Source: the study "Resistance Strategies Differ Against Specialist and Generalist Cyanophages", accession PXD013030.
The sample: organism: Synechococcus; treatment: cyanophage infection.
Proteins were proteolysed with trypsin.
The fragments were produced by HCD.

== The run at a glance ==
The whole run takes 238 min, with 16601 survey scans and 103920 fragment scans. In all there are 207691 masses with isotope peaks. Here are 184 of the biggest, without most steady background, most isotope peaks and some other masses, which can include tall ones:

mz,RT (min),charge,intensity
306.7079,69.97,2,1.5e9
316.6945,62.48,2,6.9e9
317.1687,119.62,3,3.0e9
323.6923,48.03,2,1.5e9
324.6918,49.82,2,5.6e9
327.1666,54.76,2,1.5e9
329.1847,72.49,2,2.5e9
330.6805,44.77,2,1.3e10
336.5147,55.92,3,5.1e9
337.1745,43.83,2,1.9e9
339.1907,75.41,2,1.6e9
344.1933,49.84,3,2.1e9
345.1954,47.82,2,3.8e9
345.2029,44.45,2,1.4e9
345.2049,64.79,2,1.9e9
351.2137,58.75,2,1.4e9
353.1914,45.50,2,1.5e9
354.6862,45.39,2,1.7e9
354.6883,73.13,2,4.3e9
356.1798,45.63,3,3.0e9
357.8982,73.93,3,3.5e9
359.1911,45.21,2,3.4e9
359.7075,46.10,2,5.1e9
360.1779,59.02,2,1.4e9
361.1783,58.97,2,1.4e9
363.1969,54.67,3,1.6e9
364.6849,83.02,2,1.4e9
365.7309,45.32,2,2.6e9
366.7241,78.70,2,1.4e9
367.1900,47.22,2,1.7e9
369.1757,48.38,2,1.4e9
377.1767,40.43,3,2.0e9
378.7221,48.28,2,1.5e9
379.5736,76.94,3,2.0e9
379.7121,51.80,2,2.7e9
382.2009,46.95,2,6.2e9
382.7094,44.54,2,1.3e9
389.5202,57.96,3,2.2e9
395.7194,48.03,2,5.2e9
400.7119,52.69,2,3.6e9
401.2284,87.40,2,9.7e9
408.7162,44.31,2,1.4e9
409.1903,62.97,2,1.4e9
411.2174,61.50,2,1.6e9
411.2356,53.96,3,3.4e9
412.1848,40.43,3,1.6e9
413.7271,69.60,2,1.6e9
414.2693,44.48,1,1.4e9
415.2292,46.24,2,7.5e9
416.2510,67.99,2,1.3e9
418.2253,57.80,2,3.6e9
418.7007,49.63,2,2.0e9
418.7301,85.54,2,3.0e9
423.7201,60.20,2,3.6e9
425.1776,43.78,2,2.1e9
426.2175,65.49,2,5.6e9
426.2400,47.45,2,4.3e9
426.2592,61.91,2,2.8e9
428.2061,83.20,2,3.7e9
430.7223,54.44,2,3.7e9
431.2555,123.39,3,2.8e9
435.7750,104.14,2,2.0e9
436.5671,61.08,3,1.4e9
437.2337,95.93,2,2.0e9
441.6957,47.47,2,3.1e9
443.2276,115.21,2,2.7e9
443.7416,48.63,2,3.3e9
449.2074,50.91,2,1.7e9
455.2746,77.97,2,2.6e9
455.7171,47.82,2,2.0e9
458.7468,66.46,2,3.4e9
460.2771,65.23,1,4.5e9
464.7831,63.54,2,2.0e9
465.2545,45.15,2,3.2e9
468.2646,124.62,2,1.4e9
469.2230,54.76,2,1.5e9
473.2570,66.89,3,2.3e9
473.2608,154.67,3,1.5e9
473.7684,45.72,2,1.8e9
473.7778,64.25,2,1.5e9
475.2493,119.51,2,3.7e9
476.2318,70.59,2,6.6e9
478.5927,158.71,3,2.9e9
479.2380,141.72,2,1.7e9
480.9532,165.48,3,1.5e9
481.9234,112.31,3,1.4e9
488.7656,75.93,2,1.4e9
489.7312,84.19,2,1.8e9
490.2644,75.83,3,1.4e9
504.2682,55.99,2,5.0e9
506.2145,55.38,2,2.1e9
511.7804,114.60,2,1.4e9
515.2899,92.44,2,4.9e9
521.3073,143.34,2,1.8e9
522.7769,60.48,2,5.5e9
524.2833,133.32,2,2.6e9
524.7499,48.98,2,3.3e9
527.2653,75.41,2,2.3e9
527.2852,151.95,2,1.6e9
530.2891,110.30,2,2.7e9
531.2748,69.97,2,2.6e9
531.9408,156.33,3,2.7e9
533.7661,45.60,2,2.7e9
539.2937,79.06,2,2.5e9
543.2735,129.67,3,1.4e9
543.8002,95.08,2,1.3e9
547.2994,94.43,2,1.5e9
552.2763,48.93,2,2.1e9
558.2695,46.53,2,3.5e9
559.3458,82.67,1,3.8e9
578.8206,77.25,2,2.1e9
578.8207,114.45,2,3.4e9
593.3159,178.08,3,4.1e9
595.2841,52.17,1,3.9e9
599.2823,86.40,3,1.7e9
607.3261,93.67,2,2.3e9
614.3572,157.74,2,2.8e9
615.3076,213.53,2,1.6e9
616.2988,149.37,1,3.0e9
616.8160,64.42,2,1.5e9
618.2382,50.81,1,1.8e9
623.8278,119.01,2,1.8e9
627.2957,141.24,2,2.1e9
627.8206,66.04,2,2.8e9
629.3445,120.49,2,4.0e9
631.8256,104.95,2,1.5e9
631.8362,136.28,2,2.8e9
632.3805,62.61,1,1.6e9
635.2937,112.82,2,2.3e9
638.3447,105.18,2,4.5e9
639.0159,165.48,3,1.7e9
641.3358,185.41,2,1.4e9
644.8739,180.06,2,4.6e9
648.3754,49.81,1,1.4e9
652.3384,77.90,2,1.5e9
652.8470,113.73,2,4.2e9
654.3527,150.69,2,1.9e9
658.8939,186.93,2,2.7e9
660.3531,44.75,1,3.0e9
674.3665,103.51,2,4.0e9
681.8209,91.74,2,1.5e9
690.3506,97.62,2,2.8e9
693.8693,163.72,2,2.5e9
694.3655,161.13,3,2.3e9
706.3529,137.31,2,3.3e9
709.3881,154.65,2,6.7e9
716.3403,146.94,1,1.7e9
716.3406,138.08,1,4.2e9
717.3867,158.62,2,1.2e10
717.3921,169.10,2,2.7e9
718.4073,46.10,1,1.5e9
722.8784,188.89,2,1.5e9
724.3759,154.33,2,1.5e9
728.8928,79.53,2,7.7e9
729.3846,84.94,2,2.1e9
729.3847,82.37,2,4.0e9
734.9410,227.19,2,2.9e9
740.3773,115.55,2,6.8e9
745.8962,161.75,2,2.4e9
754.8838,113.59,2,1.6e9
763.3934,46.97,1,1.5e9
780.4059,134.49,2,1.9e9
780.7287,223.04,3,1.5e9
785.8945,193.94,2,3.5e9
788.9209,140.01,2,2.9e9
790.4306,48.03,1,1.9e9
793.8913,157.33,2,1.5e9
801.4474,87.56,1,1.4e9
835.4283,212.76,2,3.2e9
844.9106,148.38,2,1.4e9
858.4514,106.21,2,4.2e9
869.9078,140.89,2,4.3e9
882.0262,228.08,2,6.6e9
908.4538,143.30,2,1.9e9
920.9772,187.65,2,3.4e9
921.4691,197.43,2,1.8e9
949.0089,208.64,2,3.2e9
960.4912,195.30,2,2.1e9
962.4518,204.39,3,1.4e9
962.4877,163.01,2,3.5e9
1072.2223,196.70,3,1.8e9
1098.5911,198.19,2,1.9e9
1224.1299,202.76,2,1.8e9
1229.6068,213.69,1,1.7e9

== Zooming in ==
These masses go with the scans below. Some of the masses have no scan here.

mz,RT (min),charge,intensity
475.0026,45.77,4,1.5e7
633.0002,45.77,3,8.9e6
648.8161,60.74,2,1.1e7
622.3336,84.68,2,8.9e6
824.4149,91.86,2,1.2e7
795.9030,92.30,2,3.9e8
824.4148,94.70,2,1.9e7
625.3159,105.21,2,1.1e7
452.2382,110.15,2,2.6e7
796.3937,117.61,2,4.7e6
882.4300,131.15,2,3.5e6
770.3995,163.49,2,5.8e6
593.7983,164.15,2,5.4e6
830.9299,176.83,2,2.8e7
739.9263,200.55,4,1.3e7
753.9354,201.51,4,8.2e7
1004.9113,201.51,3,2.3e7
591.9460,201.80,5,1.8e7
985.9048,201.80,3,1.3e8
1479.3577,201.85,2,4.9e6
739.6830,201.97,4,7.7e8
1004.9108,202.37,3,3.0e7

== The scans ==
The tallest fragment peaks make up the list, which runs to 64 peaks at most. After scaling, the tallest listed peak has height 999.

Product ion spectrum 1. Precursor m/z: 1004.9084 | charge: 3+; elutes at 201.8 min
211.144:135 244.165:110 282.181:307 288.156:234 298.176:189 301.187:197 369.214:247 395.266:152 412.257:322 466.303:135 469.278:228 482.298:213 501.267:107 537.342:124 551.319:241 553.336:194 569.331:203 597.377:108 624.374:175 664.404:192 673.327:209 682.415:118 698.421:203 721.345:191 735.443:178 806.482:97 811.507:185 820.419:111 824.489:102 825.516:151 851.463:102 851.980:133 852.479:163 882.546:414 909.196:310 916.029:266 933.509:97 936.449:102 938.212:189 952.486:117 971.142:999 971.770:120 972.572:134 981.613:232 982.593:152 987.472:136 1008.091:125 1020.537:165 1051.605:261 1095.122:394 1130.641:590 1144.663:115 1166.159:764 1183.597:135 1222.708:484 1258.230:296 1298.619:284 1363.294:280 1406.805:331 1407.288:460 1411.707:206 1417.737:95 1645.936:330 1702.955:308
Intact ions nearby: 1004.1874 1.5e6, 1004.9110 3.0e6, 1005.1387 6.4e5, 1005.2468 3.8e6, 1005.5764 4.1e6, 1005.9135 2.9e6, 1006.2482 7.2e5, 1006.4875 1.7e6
Assignment: unidentified

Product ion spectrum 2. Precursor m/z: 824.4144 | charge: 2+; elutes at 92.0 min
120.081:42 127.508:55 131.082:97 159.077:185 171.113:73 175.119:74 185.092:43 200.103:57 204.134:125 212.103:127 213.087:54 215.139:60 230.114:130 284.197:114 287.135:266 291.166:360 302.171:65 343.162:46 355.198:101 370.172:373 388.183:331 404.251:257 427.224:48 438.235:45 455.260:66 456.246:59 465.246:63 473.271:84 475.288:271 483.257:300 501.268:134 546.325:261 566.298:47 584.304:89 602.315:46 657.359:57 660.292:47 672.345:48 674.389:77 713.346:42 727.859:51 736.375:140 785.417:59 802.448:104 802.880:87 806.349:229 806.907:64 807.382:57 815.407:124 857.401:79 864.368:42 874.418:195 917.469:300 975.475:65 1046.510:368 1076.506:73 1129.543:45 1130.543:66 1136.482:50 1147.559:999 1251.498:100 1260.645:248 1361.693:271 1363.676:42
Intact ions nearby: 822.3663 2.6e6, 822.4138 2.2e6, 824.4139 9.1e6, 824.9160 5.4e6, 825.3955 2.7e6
Assignment: no peptide assigned

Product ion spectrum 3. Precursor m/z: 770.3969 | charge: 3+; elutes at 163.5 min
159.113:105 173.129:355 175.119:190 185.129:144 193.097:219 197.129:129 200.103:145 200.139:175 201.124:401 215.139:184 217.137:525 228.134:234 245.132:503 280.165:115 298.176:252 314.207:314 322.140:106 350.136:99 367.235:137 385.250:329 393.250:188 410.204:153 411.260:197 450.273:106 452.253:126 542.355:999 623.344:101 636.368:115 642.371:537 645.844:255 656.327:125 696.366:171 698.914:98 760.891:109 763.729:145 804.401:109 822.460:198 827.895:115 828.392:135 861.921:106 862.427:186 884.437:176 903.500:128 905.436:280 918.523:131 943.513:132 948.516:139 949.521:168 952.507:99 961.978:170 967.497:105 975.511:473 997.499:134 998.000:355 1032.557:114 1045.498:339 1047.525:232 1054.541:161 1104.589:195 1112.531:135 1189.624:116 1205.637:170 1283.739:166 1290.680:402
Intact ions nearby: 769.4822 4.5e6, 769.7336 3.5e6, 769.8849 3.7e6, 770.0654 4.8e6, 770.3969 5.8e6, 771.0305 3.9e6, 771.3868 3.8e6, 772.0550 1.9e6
Assignment: SLLALSDSETPEEISVNHPLR selected as M+2 [90%]
Peak annotations: 173.129: a2 | 175.119: y1 | 201.124: b2 | 314.207: b3 | 367.235: b4-H2O | 385.250: b4 | 645.844: y11 2+ | 696.366: y12 2+ | 760.891: y13 2+ | 763.729: precursor-H2O 3+ | 804.401: y14 2+ | 822.460: y7 | 861.921: y15 2+ | 862.427: y15 2+ M+1 | 905.436: y16 2+ | 918.523: y8-NH3 | 961.978: b18 2+ | 997.499: y18 2+ | 998.000: y18 2+ M+1 | 1290.680: y11

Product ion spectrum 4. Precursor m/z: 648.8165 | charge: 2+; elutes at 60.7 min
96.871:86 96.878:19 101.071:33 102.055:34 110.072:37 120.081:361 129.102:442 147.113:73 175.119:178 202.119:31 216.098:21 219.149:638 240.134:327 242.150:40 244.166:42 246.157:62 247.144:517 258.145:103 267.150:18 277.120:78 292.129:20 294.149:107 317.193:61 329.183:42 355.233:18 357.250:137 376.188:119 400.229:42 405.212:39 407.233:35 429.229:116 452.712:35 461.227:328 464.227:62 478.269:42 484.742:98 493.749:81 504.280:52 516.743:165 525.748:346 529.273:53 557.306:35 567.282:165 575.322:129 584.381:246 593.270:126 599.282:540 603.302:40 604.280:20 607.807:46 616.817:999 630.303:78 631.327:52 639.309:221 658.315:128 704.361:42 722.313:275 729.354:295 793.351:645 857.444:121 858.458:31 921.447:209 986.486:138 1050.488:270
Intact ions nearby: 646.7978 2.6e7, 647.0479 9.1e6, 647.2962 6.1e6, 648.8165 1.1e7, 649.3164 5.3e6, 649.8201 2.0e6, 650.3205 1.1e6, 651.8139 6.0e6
Assignment: VFEKAEEM[+15.9949]AAR [99%]
Peak annotations: 102.055: imm E | 120.081: imm F | 175.119: y1 | 219.149: a2 | 240.134: internal-EK-H2O | 246.157: y2 | 247.144: b2 | 258.145: internal-EK | 277.120: internal-FE | 317.193: y3 | 329.183: internal-EKA | 376.188: b3 | 400.229: y4-CH4SO | 405.212: internal-FEK | 429.229: y8-CH4SO 2+ | 452.712: y8-NH3 2+ | 461.227: y8 2+ | 464.227: y4 | 493.749: y9-CH4SO 2+ | 504.280: b4 | 516.743: y9-H2O 2+ | 525.748: y9 2+ | 529.273: y5-CH4SO | 557.306: b5-H2O | 567.282: y10-CH4SO 2+ | 575.322: b5 | 593.270: y5 | 599.282: y10 2+ | 616.817: precursor-CH4SO 2+ | 658.315: y6-CH4SO | 704.361: b6 | 722.313: y6 | 729.354: y7-CH4SO | 793.351: y7 | 857.444: y8-CH4SO | 921.447: y8 | 986.486: y9-CH4SO | 1050.488: y9

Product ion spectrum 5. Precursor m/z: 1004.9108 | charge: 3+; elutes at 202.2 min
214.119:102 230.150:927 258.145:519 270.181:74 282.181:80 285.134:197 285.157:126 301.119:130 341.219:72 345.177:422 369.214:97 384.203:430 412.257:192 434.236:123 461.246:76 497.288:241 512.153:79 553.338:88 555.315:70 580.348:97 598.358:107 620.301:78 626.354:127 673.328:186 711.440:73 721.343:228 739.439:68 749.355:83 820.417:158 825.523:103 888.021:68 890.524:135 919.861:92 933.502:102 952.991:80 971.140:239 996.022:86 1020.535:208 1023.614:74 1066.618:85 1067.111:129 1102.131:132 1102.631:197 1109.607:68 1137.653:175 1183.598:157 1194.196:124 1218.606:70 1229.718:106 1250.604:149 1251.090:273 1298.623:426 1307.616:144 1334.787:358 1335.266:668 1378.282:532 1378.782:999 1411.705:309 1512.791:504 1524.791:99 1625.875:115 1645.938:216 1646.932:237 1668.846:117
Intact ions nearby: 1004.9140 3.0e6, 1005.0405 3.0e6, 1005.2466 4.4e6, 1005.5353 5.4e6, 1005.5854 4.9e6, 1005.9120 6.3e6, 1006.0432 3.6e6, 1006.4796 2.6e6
Assignment: none found

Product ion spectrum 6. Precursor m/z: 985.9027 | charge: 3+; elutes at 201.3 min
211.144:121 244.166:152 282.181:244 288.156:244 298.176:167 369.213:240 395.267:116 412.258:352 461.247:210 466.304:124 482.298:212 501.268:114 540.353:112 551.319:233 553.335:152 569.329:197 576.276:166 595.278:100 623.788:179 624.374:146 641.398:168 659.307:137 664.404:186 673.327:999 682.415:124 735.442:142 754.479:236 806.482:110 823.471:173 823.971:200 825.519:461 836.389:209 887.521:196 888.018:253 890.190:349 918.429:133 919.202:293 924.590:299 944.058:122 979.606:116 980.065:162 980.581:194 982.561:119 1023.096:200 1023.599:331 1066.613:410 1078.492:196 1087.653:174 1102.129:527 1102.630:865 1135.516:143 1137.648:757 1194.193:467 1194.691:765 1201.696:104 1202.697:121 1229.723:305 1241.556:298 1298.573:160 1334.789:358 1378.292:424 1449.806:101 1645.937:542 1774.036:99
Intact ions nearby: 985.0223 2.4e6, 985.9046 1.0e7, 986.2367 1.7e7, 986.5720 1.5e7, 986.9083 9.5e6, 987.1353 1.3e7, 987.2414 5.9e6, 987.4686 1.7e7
Assignment: TVSPLALAASSAIKPVTFNYVALTKPAPK [99%]
Peak annotations: 211.144: internal-PL | 244.166: y2 | 282.181: internal-PLA | 288.156: b3 | 298.176: y3-NH3 | 369.213: internal-SPLA | 395.267: internal-PLAL | 412.258: y4 | 466.304: internal-PLALA | 540.353: y5 | 551.319: b6-H2O | 569.329: b6 | 624.374: y6-NH3 | 641.398: y6 | 664.404: b7-H2O | 682.415: b7 | 735.442: b8-H2O | 754.479: y7 | 806.482: b9-H2O | 823.471: y15 2+ | 823.971: y15 2+ M+1 | 825.519: y8 | 887.521: y16 2+ | 888.018: y16 2+ M+1 | 890.190: y26 3+ | 919.202: y27 3+ | 924.590: y9 | 944.058: y17 2+ | 1023.096: y19 2+ | 1023.599: y19 2+ M+1 | 1066.613: y20 2+ | 1087.653: y10 | 1102.129: y21 2+ | 1102.630: y21 2+ M+1 | 1137.648: y22 2+ | 1194.193: y23 2+ | 1194.691: y23 2+ M+1 | 1201.696: y11 | 1202.697: y11 M+1 | 1229.723: y24 2+ | 1334.789: y26 2+ | 1378.292: y27 2+ | 1449.806: y13 | 1645.937: y15 | 1774.036: y16

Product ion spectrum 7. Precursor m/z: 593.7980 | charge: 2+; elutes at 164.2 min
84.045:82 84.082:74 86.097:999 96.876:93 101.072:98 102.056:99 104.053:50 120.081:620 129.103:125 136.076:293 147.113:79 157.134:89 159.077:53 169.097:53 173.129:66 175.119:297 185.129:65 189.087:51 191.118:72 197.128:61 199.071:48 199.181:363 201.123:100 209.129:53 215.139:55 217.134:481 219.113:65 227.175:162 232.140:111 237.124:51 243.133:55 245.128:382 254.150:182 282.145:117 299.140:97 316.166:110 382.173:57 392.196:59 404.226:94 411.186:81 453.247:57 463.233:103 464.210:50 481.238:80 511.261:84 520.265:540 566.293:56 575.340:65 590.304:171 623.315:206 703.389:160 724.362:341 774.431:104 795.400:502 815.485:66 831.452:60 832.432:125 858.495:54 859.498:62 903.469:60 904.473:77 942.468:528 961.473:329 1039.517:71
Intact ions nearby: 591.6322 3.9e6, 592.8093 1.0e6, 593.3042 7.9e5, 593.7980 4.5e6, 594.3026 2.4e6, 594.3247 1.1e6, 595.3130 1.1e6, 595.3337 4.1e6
Assignment: FPFATGYLDR [99%]
Peak annotations: 86.097: imm L/I | 120.081: imm F | 136.076: imm Y | 159.077: internal-TG | 175.119: y1 | 191.118: internal-FA-CO | 217.134: a2 | 219.113: internal-FA | 245.128: b2 | 316.166: internal-PFA | 392.196: b3 | 463.233: b4 | 511.261: y9-H2O 2+ | 520.265: y9 2+ | 566.293: y4 | 623.315: y5 | 724.362: y6 | 795.400: y7 | 942.468: y8 | 1039.517: y9
Probable second peptide in the scan: LLEELWTQR [z=2] - 227.175: b2 | 404.226: y3 | 590.304: y4 | 703.389: y5 | 832.432: y6 | 961.473: y7

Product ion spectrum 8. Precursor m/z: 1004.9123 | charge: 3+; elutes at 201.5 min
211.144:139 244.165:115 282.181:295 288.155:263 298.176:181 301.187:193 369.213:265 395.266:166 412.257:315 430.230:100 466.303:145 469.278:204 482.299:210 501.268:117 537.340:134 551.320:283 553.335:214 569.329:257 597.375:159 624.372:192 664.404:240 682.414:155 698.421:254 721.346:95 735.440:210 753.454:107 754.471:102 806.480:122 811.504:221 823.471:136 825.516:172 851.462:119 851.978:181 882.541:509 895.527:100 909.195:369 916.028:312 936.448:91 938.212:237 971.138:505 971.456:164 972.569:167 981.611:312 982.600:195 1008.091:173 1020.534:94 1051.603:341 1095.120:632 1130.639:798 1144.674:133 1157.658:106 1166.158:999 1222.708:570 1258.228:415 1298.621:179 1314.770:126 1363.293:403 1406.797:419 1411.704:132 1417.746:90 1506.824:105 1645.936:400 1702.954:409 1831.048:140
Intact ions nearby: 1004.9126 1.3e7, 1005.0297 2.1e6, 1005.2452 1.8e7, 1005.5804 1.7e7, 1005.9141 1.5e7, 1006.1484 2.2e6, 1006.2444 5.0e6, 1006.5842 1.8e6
Relative to scan 6, the neutral mass is about 57.03 Da heavier. Shared peaks include scan 6's b3, b6, b7, y2 and y4. Shifted by that mass: that scan's y5 to 597.375, y6 to 698.421, y7 to 811.504, y8 to 882.541, y9 to 981.611.
Assignment: TVSPLALAASSAIKPVTFNYVALTK[+57.0215]PAPK [55%] or TVSPLALAASSAIKPVTFNYVALTKPAPK[+57.0215] [10%]
Peak annotations (best match): 211.144: internal-PL | 244.165: y2 | 282.181: internal-PLA | 288.155: b3 | 298.176: y3-NH3 | 369.213: internal-SPLA | 395.266: internal-PLAL | 412.257: y4 | 466.303: internal-PLALA | 482.299: y9-H2O 2+ | 537.340: internal-PLALAA | 551.320: b6-H2O | 569.329: b6 | 597.375: y5 | 664.404: b7-H2O | 682.414: b7 | 698.421: y6 | 735.440: b8-H2O | 753.454: b8 | 806.480: b9-H2O | 811.504: y7 | 851.978: y15 2+ | 882.541: y8 | 909.195: y26 3+ | 916.028: y16 2+ | 972.569: y17 2+ | 981.611: y9 | 1008.091: y18 2+ | 1051.603: y19 2+ | 1095.120: y20 2+ | 1130.639: y21 2+ | 1144.674: y10 | 1166.158: y22 2+ | 1222.708: y23 2+ | 1258.228: y24 2+ | 1314.770: y25 2+ | 1363.293: y26 2+ | 1406.797: y27 2+ | 1506.824: y13 | 1702.954: y15 | 1831.048: y16

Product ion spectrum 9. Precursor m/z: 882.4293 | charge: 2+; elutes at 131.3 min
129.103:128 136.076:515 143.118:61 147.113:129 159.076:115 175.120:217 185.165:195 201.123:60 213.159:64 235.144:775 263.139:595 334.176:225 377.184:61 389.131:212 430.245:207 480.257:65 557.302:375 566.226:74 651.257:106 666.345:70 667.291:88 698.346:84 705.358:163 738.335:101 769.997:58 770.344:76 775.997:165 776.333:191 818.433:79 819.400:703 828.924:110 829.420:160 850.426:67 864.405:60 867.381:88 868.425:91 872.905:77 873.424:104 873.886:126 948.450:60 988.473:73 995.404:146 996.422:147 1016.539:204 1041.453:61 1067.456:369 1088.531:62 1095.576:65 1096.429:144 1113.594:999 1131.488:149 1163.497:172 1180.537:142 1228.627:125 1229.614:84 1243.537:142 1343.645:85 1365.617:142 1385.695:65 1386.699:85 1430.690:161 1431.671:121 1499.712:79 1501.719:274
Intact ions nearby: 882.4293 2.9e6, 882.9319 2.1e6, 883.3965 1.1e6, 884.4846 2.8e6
Assignment: YVASDDPPTIEQW[+15.9949]VK [70%]
Peak annotations: 129.103: y1-H2O | 136.076: imm Y | 147.113: y1 | 159.076: internal-AS | 235.144: a2 | 263.139: b2 | 334.176: b3 | 389.131: internal-ASDD | 430.245: y3-H2O | 557.302: y9 2+ | 651.257: b6 | 666.345: internal-PPTIEQ | 705.358: y5 | 818.433: y6 | 873.424: precursor-H2O 2+ | 1016.539: y8 | 1095.576: y9-H2O | 1113.594: y9 | 1228.627: y10 | 1343.645: y11 | 1430.690: y12 | 1501.719: y13

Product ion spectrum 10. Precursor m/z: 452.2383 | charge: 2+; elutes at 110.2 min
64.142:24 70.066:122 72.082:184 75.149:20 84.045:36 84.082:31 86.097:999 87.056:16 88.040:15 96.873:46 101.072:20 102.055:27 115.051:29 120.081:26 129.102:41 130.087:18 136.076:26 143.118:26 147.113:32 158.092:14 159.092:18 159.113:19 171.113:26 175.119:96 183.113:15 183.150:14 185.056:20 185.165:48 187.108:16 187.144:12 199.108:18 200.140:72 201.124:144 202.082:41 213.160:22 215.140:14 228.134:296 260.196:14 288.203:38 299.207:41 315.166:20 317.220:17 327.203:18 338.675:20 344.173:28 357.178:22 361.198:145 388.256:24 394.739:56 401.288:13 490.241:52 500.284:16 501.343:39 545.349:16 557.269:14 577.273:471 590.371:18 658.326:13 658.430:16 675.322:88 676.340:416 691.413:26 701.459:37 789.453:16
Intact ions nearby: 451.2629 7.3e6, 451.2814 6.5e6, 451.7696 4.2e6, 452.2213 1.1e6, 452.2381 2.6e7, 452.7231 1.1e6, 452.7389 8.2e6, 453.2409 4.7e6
Assignment: GGIVSEWR [99%]
Peak annotations: 72.082: imm V | 84.045: imm E-H2O | 86.097: imm L/I | 87.056: a2 | 102.055: imm E | 115.051: b2 | 143.118: internal-GI-CO | 158.092: y1-NH3 | 159.092: imm W | 159.113: internal-VS-CO | 171.113: internal-GI | 175.119: y1 | 185.165: internal-IV-CO | 187.108: internal-VS | 200.140: a3 | 213.160: internal-IV | 228.134: b3 | 299.207: a4 | 327.203: b4 | 338.675: y5 2+ | 344.173: y2-NH3 | 361.198: y2 | 490.241: y3 | 577.273: y4 | 658.326: y5-H2O | 676.340: y5

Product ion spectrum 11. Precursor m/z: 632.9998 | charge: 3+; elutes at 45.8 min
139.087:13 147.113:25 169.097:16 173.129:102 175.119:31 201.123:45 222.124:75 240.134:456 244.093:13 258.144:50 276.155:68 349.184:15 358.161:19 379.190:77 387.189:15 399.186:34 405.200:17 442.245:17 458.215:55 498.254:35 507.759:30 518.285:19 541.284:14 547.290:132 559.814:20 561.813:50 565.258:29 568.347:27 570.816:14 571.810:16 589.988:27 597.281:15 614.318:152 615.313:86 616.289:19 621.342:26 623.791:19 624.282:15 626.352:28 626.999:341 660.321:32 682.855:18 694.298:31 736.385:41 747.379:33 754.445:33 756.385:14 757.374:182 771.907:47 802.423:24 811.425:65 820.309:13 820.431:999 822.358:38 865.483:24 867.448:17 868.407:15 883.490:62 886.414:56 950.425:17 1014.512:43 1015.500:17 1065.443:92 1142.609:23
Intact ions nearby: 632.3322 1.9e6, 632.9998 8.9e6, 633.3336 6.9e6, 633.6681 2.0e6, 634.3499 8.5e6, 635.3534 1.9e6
Assignment: EKPATEVKKEPPASEEK [90%]
Peak annotations: 147.113: y1 | 169.097: b3-H2O 2+ | 240.134: b2-H2O | 258.144: b2 | 276.155: y2 | 379.190: y7 2+ | 387.189: y3-H2O | 399.186: internal-PATE | 405.200: y3 | 442.245: b8 2+ | 498.254: internal-PATEV | 507.759: y9 2+ | 547.290: y15 3+ | 561.813: b10-H2O 2+ | 570.816: b10 2+ | 571.810: y10 2+ | 589.988: y16 3+ | 621.342: y11 2+ | 626.352: internal-PATEVK | 626.999: precursor-H2O 3+ | 660.321: y6 | 736.385: y13 2+ | 757.374: y7 | 771.907: y14 2+ | 802.423: b15-H2O 2+ | 811.425: b15 2+ | 820.431: y15 2+ | 865.483: b8-H2O | 868.407: y8-H2O | 883.490: b8 | 886.414: y8 | 1014.512: y9 | 1142.609: y10

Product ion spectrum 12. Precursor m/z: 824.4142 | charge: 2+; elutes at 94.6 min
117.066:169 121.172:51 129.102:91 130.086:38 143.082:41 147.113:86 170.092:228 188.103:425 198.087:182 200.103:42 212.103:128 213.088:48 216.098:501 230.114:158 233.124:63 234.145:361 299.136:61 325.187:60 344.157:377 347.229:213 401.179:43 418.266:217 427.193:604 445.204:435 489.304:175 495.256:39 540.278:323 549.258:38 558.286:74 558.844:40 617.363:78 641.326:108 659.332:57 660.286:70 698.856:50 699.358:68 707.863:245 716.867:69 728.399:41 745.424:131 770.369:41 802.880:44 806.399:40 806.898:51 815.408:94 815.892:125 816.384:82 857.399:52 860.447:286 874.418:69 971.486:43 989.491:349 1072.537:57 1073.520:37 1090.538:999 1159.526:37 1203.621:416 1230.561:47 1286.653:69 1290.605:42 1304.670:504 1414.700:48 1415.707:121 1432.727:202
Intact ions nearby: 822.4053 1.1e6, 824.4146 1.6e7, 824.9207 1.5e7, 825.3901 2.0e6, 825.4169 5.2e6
Assignment: [+57.0215]-SAQTLTEDQQAALSK [70%]
Peak annotations: 117.066: a1 | 129.102: y1-H2O | 130.086: y1-NH3 | 143.082: internal-AA | 147.113: y1 | 188.103: a2 | 198.087: b2-H2O | 200.103: internal-AQ | 212.103: internal-QT-H2O | 216.098: b2 | 230.114: internal-QT | 234.145: y2 | 344.157: b3 | 347.229: y3 | 418.266: y4 | 427.193: b4-H2O | 445.204: b4 | 489.304: y5 | 540.278: b5-H2O | 558.286: b5 | 617.363: y6 | 641.326: b6-H2O | 659.332: b6 | 707.863: y13-H2O 2+ | 716.867: y13 2+ | 728.399: y7-NH3 | 745.424: y7 | 770.369: b7-H2O | 815.408: precursor-H2O 2+ | 860.447: y8 | 971.486: y9-H2O | 989.491: y9 | 1072.537: y10-H2O | 1073.520: y10-NH3 | 1090.538: y10 | 1159.526: b10 | 1203.621: y11 | 1230.561: b11 | 1286.653: y12-H2O | 1304.670: y12 | 1415.707: y13-NH3 | 1432.727: y13

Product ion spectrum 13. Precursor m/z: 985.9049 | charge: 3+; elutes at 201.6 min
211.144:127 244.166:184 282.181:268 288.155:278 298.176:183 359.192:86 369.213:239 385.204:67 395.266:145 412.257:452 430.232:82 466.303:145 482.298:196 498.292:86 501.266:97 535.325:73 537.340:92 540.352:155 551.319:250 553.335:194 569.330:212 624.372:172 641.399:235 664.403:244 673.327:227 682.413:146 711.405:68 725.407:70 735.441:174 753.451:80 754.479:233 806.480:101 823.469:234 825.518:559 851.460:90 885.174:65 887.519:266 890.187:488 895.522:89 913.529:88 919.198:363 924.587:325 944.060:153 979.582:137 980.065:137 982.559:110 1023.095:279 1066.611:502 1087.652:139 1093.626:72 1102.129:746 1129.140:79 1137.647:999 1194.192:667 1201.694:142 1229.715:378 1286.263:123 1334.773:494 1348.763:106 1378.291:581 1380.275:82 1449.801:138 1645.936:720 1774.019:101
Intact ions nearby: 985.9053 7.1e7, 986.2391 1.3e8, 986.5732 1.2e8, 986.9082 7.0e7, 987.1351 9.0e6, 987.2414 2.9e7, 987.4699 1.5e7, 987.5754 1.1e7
Same precursor as scan 6 and at about the same time. The peaks in common include scan 6's y21 2+, y22 2+, y23 2+, y24 2+, y26 2+, y26 3+, y27 2+ and y27 3+.
Assignment: TVSPLALAASSAIKPVTFNYVALTKPAPK [99%]
Peak annotations: 211.144: internal-PL | 244.166: y2 | 282.181: internal-PLA | 288.155: b3 | 298.176: y3-NH3 | 359.192: internal-SSAI | 369.213: internal-SPLA | 385.204: b4 | 395.266: internal-PLAL | 412.257: y4 | 466.303: internal-PLALA | 498.292: b5 | 535.325: y10-H2O 2+ | 537.340: internal-PLALAA | 540.352: y5 | 551.319: b6-H2O | 569.330: b6 | 624.372: y6-NH3 | 641.399: y6 | 664.403: b7-H2O | 682.413: b7 | 725.407: y13 2+ | 735.441: b8-H2O | 753.451: b8 | 754.479: y7 | 806.480: b9-H2O | 823.469: y15 2+ | 825.518: y8 | 887.519: y16 2+ | 890.187: y26 3+ | 919.198: y27 3+ | 924.587: y9 | 944.060: y17 2+ | 979.582: y18 2+ | 1023.095: y19 2+ | 1066.611: y20 2+ | 1087.652: y10 | 1093.626: y21-NH3 2+ | 1102.129: y21 2+ | 1129.140: y22-NH3 2+ | 1137.647: y22 2+ | 1194.192: y23 2+ | 1201.694: y11 | 1229.715: y24 2+ | 1334.773: y26 2+ | 1348.763: y12 | 1378.291: y27 2+ | 1449.801: y13 | 1645.936: y15 | 1774.019: y16

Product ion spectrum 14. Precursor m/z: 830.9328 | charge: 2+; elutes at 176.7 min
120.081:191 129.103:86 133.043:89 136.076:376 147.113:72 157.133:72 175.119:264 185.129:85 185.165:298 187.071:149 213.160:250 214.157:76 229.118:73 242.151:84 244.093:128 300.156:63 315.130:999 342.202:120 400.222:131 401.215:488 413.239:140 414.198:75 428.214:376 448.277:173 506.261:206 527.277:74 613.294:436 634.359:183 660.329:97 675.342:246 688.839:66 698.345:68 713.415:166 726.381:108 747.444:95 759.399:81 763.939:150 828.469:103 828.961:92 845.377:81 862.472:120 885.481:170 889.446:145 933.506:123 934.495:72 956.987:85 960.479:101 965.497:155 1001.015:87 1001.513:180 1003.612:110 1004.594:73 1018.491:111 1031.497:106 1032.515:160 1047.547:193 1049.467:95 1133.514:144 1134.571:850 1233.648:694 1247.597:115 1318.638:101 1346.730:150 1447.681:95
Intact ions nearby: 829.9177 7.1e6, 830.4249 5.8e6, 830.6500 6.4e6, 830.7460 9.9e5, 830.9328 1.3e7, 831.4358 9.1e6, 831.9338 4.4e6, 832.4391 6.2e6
Assignment: ADQIVSNADIWSTLK [99%]
Peak annotations: 129.103: y1-H2O | 147.113: y1 | 187.071: b2 | 300.156: internal-ADI | 315.130: b3 | 400.222: a4 | 414.198: internal-NADI | 428.214: b4 | 448.277: y4 | 527.277: b5 | 634.359: y5 | 747.444: y6 | 862.472: y7 | 933.506: y8 | 1047.547: y9 | 1134.571: y10 | 1233.648: y11 | 1346.730: y12

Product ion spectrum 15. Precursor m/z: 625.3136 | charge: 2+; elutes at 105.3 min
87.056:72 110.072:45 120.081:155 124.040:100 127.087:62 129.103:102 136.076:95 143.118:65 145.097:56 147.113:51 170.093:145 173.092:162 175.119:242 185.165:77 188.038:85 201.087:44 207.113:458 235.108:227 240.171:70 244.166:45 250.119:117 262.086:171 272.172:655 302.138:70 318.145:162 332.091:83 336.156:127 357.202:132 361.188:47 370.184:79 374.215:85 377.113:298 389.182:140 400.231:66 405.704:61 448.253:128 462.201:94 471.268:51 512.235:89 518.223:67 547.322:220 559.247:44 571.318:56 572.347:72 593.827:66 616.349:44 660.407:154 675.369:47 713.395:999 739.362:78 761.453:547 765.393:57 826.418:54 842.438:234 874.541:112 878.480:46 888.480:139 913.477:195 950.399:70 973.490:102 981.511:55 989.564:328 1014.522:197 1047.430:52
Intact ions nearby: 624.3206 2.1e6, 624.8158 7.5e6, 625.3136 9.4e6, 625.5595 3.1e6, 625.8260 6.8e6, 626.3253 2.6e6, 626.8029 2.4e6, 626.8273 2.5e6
Assignment: SFTAEPLEAQR selected as M+1 [99%]
Peak annotations: 120.081: imm F | 175.119: y1 | 207.113: a2 | 235.108: b2 | 302.138: internal-TAE | 318.145: b3-H2O | 336.156: b3 | 357.202: y6 2+ | 374.215: y3 | 389.182: b4-H2O | 518.223: b5-H2O | 713.395: y6 | 842.438: y7 | 913.477: y8 | 1014.522: y9

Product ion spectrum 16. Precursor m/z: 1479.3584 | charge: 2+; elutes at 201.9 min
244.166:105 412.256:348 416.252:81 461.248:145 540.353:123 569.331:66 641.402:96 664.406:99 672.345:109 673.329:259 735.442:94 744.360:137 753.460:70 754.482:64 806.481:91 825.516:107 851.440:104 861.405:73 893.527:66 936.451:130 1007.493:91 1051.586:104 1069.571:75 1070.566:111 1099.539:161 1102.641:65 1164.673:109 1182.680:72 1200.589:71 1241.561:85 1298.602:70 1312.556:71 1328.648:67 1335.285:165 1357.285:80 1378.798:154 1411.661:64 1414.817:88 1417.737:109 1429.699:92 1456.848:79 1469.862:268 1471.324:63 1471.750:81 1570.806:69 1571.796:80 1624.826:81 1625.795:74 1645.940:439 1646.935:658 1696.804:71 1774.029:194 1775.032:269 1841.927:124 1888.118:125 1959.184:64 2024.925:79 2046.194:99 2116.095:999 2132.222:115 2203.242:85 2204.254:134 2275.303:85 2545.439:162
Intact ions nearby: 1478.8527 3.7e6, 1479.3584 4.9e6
Assignment: TVSPLALAASSAIKPVTFNYVALTKPAPK selected as M+2 [70%] or TVSPLALAASSAIKPVTFN[+0.9840]YVALTKPAPK selected as M+1 [20%]
Peak annotations (best match): 244.166: y2 | 412.256: y4 | 540.353: y5 | 569.331: b6 | 641.402: y6 | 664.406: b7-H2O | 735.442: b8-H2O | 753.460: b8 | 754.482: y7 | 806.481: b9-H2O | 825.516: y8 | 1051.586: b12-H2O | 1069.571: b12 | 1070.566: b12 M+1 | 1164.673: b13-H2O | 1182.680: b13 | 1469.862: precursor-NH3 2+ | 1645.940: y15 | 1646.935: y15 M+1 | 1774.029: y16 | 1775.032: y16 M+1 | 2132.222: y20 | 2203.242: y21 | 2204.254: y21 M+1

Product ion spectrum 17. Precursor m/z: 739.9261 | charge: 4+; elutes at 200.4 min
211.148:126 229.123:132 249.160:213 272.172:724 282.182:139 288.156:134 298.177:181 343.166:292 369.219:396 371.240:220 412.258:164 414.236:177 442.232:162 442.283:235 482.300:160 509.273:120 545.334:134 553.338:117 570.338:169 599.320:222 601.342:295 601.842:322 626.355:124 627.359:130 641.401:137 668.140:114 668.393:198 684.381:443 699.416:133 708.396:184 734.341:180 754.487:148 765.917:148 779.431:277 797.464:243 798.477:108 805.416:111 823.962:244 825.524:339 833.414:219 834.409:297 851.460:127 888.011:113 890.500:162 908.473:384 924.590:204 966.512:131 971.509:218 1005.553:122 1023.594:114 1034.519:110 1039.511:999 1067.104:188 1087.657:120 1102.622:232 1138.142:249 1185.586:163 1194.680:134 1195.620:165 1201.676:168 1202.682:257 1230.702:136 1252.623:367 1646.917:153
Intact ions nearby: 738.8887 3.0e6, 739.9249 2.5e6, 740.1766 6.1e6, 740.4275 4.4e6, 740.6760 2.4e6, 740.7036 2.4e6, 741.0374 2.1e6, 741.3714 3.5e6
Against scan 13, this peptide measures about 0.98 Da heavier. The peaks in common include that scan's b3, y4, y6, y7, y8, y9 and y10. Shifted by that mass, divided by the ion's charge: that scan's y11 to 1202.682, y15 to 1646.917, y15 2+ to 823.962, y16 2+ to 888.011, y19 2+ to 1023.594.
Assignment: TVSPLALAASSAIKPVTFN[+0.9840]YVALTKPAPK [98%]
Peak annotations: 282.182: internal-PLA | 288.156: b3 | 298.177: y3-NH3 | 412.258: y4 | 601.842: y11 2+ | 641.401: y6 | 668.140: y26 4+ | 668.393: y26 4+ M+1 | 754.487: y7 | 823.962: y15 2+ | 825.524: y8 | 888.011: y16 2+ | 924.590: y9 | 1023.594: y19 2+ | 1067.104: y20 2+ | 1087.657: y10 | 1102.622: y21 2+ | 1138.142: y22 2+ | 1194.680: y23 2+ | 1202.682: y11 | 1646.917: y15

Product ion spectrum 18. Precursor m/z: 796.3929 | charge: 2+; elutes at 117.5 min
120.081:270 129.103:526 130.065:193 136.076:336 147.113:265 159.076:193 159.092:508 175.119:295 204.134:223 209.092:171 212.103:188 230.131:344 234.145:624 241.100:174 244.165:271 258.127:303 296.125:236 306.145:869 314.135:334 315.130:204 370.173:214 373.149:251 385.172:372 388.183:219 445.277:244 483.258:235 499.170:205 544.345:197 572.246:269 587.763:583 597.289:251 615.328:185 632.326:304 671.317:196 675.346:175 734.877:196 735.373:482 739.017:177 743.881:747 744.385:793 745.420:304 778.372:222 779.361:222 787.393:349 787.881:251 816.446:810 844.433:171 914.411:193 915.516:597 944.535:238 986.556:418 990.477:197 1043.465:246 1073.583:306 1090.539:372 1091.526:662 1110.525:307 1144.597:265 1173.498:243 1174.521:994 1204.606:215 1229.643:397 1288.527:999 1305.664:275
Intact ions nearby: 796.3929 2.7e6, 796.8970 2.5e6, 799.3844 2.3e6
Assignment: SAQTLTEDQ[+0.9840]QAALSK [35%] or SAQTLTEDQQ[+0.9840]AALSK [30%]
Peak annotations (best match): 129.103: y1-H2O | 147.113: y1 | 159.076: b2 | 234.145: y2 | 370.173: b4-H2O | 388.183: b4 | 483.258: b5-H2O | 787.393: precursor-H2O 2+ | 787.881: precursor-NH3 2+ | 990.477: y9 | 1091.526: y10 | 1174.521: b11 | 1204.606: y11 | 1305.664: y12

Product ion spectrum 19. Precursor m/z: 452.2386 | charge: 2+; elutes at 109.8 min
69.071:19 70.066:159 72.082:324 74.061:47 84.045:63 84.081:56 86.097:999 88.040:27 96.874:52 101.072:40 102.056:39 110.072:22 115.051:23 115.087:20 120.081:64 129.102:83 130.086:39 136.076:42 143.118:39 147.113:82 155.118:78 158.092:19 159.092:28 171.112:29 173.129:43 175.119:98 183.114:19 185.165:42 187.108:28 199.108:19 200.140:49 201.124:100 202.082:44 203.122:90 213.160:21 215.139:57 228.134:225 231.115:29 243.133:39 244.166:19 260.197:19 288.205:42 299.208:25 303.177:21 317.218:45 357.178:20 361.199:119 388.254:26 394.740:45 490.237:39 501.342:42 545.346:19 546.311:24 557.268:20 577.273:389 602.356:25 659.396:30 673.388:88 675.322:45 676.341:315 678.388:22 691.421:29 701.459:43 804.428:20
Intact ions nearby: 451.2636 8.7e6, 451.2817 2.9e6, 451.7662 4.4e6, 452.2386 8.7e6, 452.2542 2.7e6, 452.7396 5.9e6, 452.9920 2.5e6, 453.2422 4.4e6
The same precursor as scan 10 and at about the same time. The peaks in common include that scan's b2, b3, y1, y2, y3, y4 and y5.
Assignment: GGIVSEWR [99%]
Peak annotations: 72.082: imm V | 84.045: imm E-H2O | 86.097: imm L/I | 102.056: imm E | 115.051: b2 | 143.118: internal-GI-CO | 158.092: y1-NH3 | 159.092: imm W | 171.112: internal-GI | 175.119: y1 | 185.165: internal-IV-CO | 187.108: internal-VS | 200.140: a3 | 213.160: internal-IV | 228.134: b3 | 361.199: y2 | 490.237: y3 | 577.273: y4 | 676.341: y5

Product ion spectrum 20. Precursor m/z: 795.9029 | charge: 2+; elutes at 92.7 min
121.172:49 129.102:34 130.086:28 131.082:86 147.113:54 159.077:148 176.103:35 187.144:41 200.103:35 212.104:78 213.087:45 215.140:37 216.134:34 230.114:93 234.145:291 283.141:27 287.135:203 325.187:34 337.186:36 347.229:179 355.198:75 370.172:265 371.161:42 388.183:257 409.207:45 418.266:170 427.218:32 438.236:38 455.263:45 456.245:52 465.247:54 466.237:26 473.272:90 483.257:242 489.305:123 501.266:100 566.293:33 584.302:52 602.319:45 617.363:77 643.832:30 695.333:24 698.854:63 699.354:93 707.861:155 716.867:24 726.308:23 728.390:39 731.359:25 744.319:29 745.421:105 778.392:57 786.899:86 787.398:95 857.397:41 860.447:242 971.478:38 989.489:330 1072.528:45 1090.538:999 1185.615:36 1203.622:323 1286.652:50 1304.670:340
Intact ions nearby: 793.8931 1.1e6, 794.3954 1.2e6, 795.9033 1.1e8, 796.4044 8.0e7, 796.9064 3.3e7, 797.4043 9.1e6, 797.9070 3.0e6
Assignment: SAQTLTEDQQAALSK [99%]
Peak annotations: 129.102: y1-H2O | 130.086: y1-NH3 | 131.082: a2 | 147.113: y1 | 159.077: b2 | 187.144: internal-TL-CO | 200.103: internal-AQ | 212.104: internal-QT-H2O | 215.140: internal-TL | 216.134: y2-H2O | 230.114: internal-QT | 234.145: y2 | 287.135: b3 | 347.229: y3 | 370.172: b4-H2O | 388.183: b4 | 418.266: y4 | 473.272: a5 | 483.257: b5-H2O | 489.305: y5 | 501.266: b5 | 584.302: b6-H2O | 602.319: b6 | 617.363: y6 | 643.832: y12-H2O 2+ | 707.861: y13-H2O 2+ | 716.867: y13 2+ | 728.390: y7-NH3 | 731.359: b7 | 745.421: y7 | 786.899: precursor-H2O 2+ | 787.398: precursor-H2O 2+ M+1 | 860.447: y8 | 971.478: y9-H2O | 989.489: y9 | 1072.528: y10-H2O | 1090.538: y10 | 1185.615: y11-H2O | 1203.622: y11 | 1286.652: y12-H2O | 1304.670: y12

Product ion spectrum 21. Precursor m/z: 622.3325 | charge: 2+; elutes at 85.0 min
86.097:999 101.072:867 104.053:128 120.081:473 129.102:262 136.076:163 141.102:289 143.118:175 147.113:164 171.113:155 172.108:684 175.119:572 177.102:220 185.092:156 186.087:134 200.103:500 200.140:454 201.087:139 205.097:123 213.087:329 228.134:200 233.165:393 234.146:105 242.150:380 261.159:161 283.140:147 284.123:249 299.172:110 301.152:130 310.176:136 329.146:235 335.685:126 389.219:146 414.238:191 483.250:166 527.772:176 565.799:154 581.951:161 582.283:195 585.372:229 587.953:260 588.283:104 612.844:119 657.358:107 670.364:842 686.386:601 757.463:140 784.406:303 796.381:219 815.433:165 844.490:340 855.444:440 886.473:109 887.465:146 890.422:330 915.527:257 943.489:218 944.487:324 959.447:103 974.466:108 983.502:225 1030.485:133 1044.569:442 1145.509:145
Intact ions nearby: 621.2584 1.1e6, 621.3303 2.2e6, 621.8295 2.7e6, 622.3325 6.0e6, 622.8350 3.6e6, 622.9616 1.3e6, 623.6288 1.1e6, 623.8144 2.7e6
Assignment: no reliable match

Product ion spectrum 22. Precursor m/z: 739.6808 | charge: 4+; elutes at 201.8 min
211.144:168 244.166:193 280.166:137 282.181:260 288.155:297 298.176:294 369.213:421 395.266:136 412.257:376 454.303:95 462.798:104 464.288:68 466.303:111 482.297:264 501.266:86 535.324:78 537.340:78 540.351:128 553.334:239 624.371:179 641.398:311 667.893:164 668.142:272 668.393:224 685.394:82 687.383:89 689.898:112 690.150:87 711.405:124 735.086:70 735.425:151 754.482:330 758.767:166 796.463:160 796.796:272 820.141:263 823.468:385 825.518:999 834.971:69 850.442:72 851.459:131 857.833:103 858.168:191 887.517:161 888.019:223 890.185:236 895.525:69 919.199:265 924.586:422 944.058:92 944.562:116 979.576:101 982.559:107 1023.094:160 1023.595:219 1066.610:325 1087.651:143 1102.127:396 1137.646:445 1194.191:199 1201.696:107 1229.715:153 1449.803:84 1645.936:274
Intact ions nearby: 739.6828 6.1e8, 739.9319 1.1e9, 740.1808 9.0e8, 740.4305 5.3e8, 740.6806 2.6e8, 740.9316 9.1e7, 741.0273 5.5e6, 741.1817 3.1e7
The same neutral mass as scan 13, at another charge and at about the same time. Shared peaks include that scan's y19 2+, y20 2+, y21 2+, y22 2+, y23 2+, y24 2+, y26 3+ and y27 3+.
Assignment: TVSPLALAASSAIKPVTFNYVALTKPAPK [99%]
Peak annotations: 211.144: internal-PL | 244.166: y2 | 282.181: internal-PLA | 288.155: b3 | 298.176: y3-NH3 | 369.213: internal-SPLA | 395.266: internal-PLAL | 412.257: y4 | 462.798: y9 2+ | 466.303: internal-PLALA | 535.324: y10-H2O 2+ | 537.340: internal-PLALAA | 540.351: y5 | 624.371: y6-NH3 | 641.398: y6 | 667.893: y26 4+ | 668.142: y26 4+ M+1 | 668.393: y26 4+ M+2 | 711.405: y20 3+ | 735.086: y21 3+ | 735.425: precursor-NH3 4+ | 754.482: y7 | 758.767: y22 3+ | 796.463: y23 3+ | 796.796: y23 3+ M+1 | 820.141: y24 3+ | 823.468: y15 2+ | 825.518: y8 | 857.833: y25 3+ | 858.168: y25 3+ M+1 | 887.517: y16 2+ | 888.019: y16 2+ M+1 | 890.185: y26 3+ | 919.199: y27 3+ | 924.586: y9 | 944.058: y17 2+ | 944.562: y17 2+ M+1 | 979.576: y18 2+ | 1023.094: y19 2+ | 1023.595: y19 2+ M+1 | 1066.610: y20 2+ | 1087.651: y10 | 1102.127: y21 2+ | 1137.646: y22 2+ | 1194.191: y23 2+ | 1201.696: y11 | 1229.715: y24 2+ | 1449.803: y13 | 1645.936: y15

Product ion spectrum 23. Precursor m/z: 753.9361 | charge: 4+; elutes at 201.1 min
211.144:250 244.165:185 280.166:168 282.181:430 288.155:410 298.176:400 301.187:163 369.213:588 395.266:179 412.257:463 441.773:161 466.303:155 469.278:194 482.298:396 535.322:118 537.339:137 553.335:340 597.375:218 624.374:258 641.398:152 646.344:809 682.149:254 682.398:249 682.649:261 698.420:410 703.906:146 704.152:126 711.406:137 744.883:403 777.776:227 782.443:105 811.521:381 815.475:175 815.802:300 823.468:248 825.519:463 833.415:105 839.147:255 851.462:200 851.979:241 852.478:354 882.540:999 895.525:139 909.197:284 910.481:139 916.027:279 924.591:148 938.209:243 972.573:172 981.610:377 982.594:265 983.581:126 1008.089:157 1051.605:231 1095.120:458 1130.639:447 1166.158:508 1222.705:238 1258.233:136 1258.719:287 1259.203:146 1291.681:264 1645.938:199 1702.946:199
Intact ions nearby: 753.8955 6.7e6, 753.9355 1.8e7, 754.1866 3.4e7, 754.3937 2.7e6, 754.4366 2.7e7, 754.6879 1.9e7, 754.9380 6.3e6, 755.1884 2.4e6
Relative to scan 22, this peptide measures about 57.02 Da heavier. Shared peaks include scan 22's b3, y2 and y4. Moved by the same mass: scan 22's y5 to 597.375, y6 to 698.420, y8 to 882.540, y9 to 981.610, y11 to 1258.719.
Assignment: TVSPLALAASSAIKPVTFNYVALTK[+57.0215]PAPK [70%]
Peak annotations: 211.144: internal-PL | 244.165: y2 | 282.181: internal-PLA | 288.155: b3 | 298.176: y3-NH3 | 369.213: internal-SPLA | 395.266: internal-PLAL | 412.257: y4 | 441.773: y8 2+ | 466.303: internal-PLALA | 482.298: y9-H2O 2+ | 537.339: internal-PLALAA | 597.375: y5 | 682.149: y26 4+ | 682.398: y26 4+ M+1 | 682.649: y26 4+ M+2 | 698.420: y6 | 703.906: y27 4+ | 704.152: y27 4+ M+1 | 777.776: y22 3+ | 815.475: y23 3+ | 815.802: y23 3+ M+1 | 839.147: y24 3+ | 851.979: y15 2+ | 852.478: y15 2+ M+1 | 882.540: y8 | 909.197: y26 3+ | 916.027: y16 2+ | 938.209: y27 3+ | 972.573: y17 2+ | 981.610: y9 | 1008.089: y18 2+ | 1051.605: y19 2+ | 1095.120: y20 2+ | 1130.639: y21 2+ | 1166.158: y22 2+ | 1222.705: y23 2+ | 1258.233: y24 2+ | 1258.719: y11 | 1702.946: y15

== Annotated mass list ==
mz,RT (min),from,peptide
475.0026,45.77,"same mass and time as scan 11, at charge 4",EKPATEVKKEPPASEEK
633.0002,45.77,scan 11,EKPATEVKKEPPASEEK
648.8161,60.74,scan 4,VFEKAEEM[+15.9949]AAR
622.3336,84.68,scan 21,unassigned
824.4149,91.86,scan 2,unassigned
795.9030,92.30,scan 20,SAQTLTEDQQAALSK
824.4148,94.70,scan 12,[+57.0215]-SAQTLTEDQQAALSK (uncertain)
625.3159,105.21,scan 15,SFTAEPLEAQR selected as M+1
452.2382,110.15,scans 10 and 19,GGIVSEWR
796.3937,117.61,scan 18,SAQTLTEDQ[+0.9840]QAALSK (only a guess)
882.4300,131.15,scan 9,YVASDDPPTIEQW[+15.9949]VK (uncertain)
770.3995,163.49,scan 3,SLLALSDSETPEEISVNHPLR selected as M+2
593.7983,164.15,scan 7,FPFATGYLDR
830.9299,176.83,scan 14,ADQIVSNADIWSTLK
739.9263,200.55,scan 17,TVSPLALAASSAIKPVTFN[+0.9840]YVALTKPAPK
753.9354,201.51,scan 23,TVSPLALAASSAIKPVTFNYVALTK[+57.0215]PAPK (uncertain)
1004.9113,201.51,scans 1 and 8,TVSPLALAASSAIKPVTFNYVALTK[+57.0215]PAPK (uncertain)
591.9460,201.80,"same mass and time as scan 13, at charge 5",TVSPLALAASSAIKPVTFNYVALTKPAPK
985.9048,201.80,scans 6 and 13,TVSPLALAASSAIKPVTFNYVALTKPAPK
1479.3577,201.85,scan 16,TVSPLALAASSAIKPVTFNYVALTKPAPK selected as M+2 (uncertain)
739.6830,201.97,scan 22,TVSPLALAASSAIKPVTFNYVALTKPAPK
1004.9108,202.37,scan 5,unassigned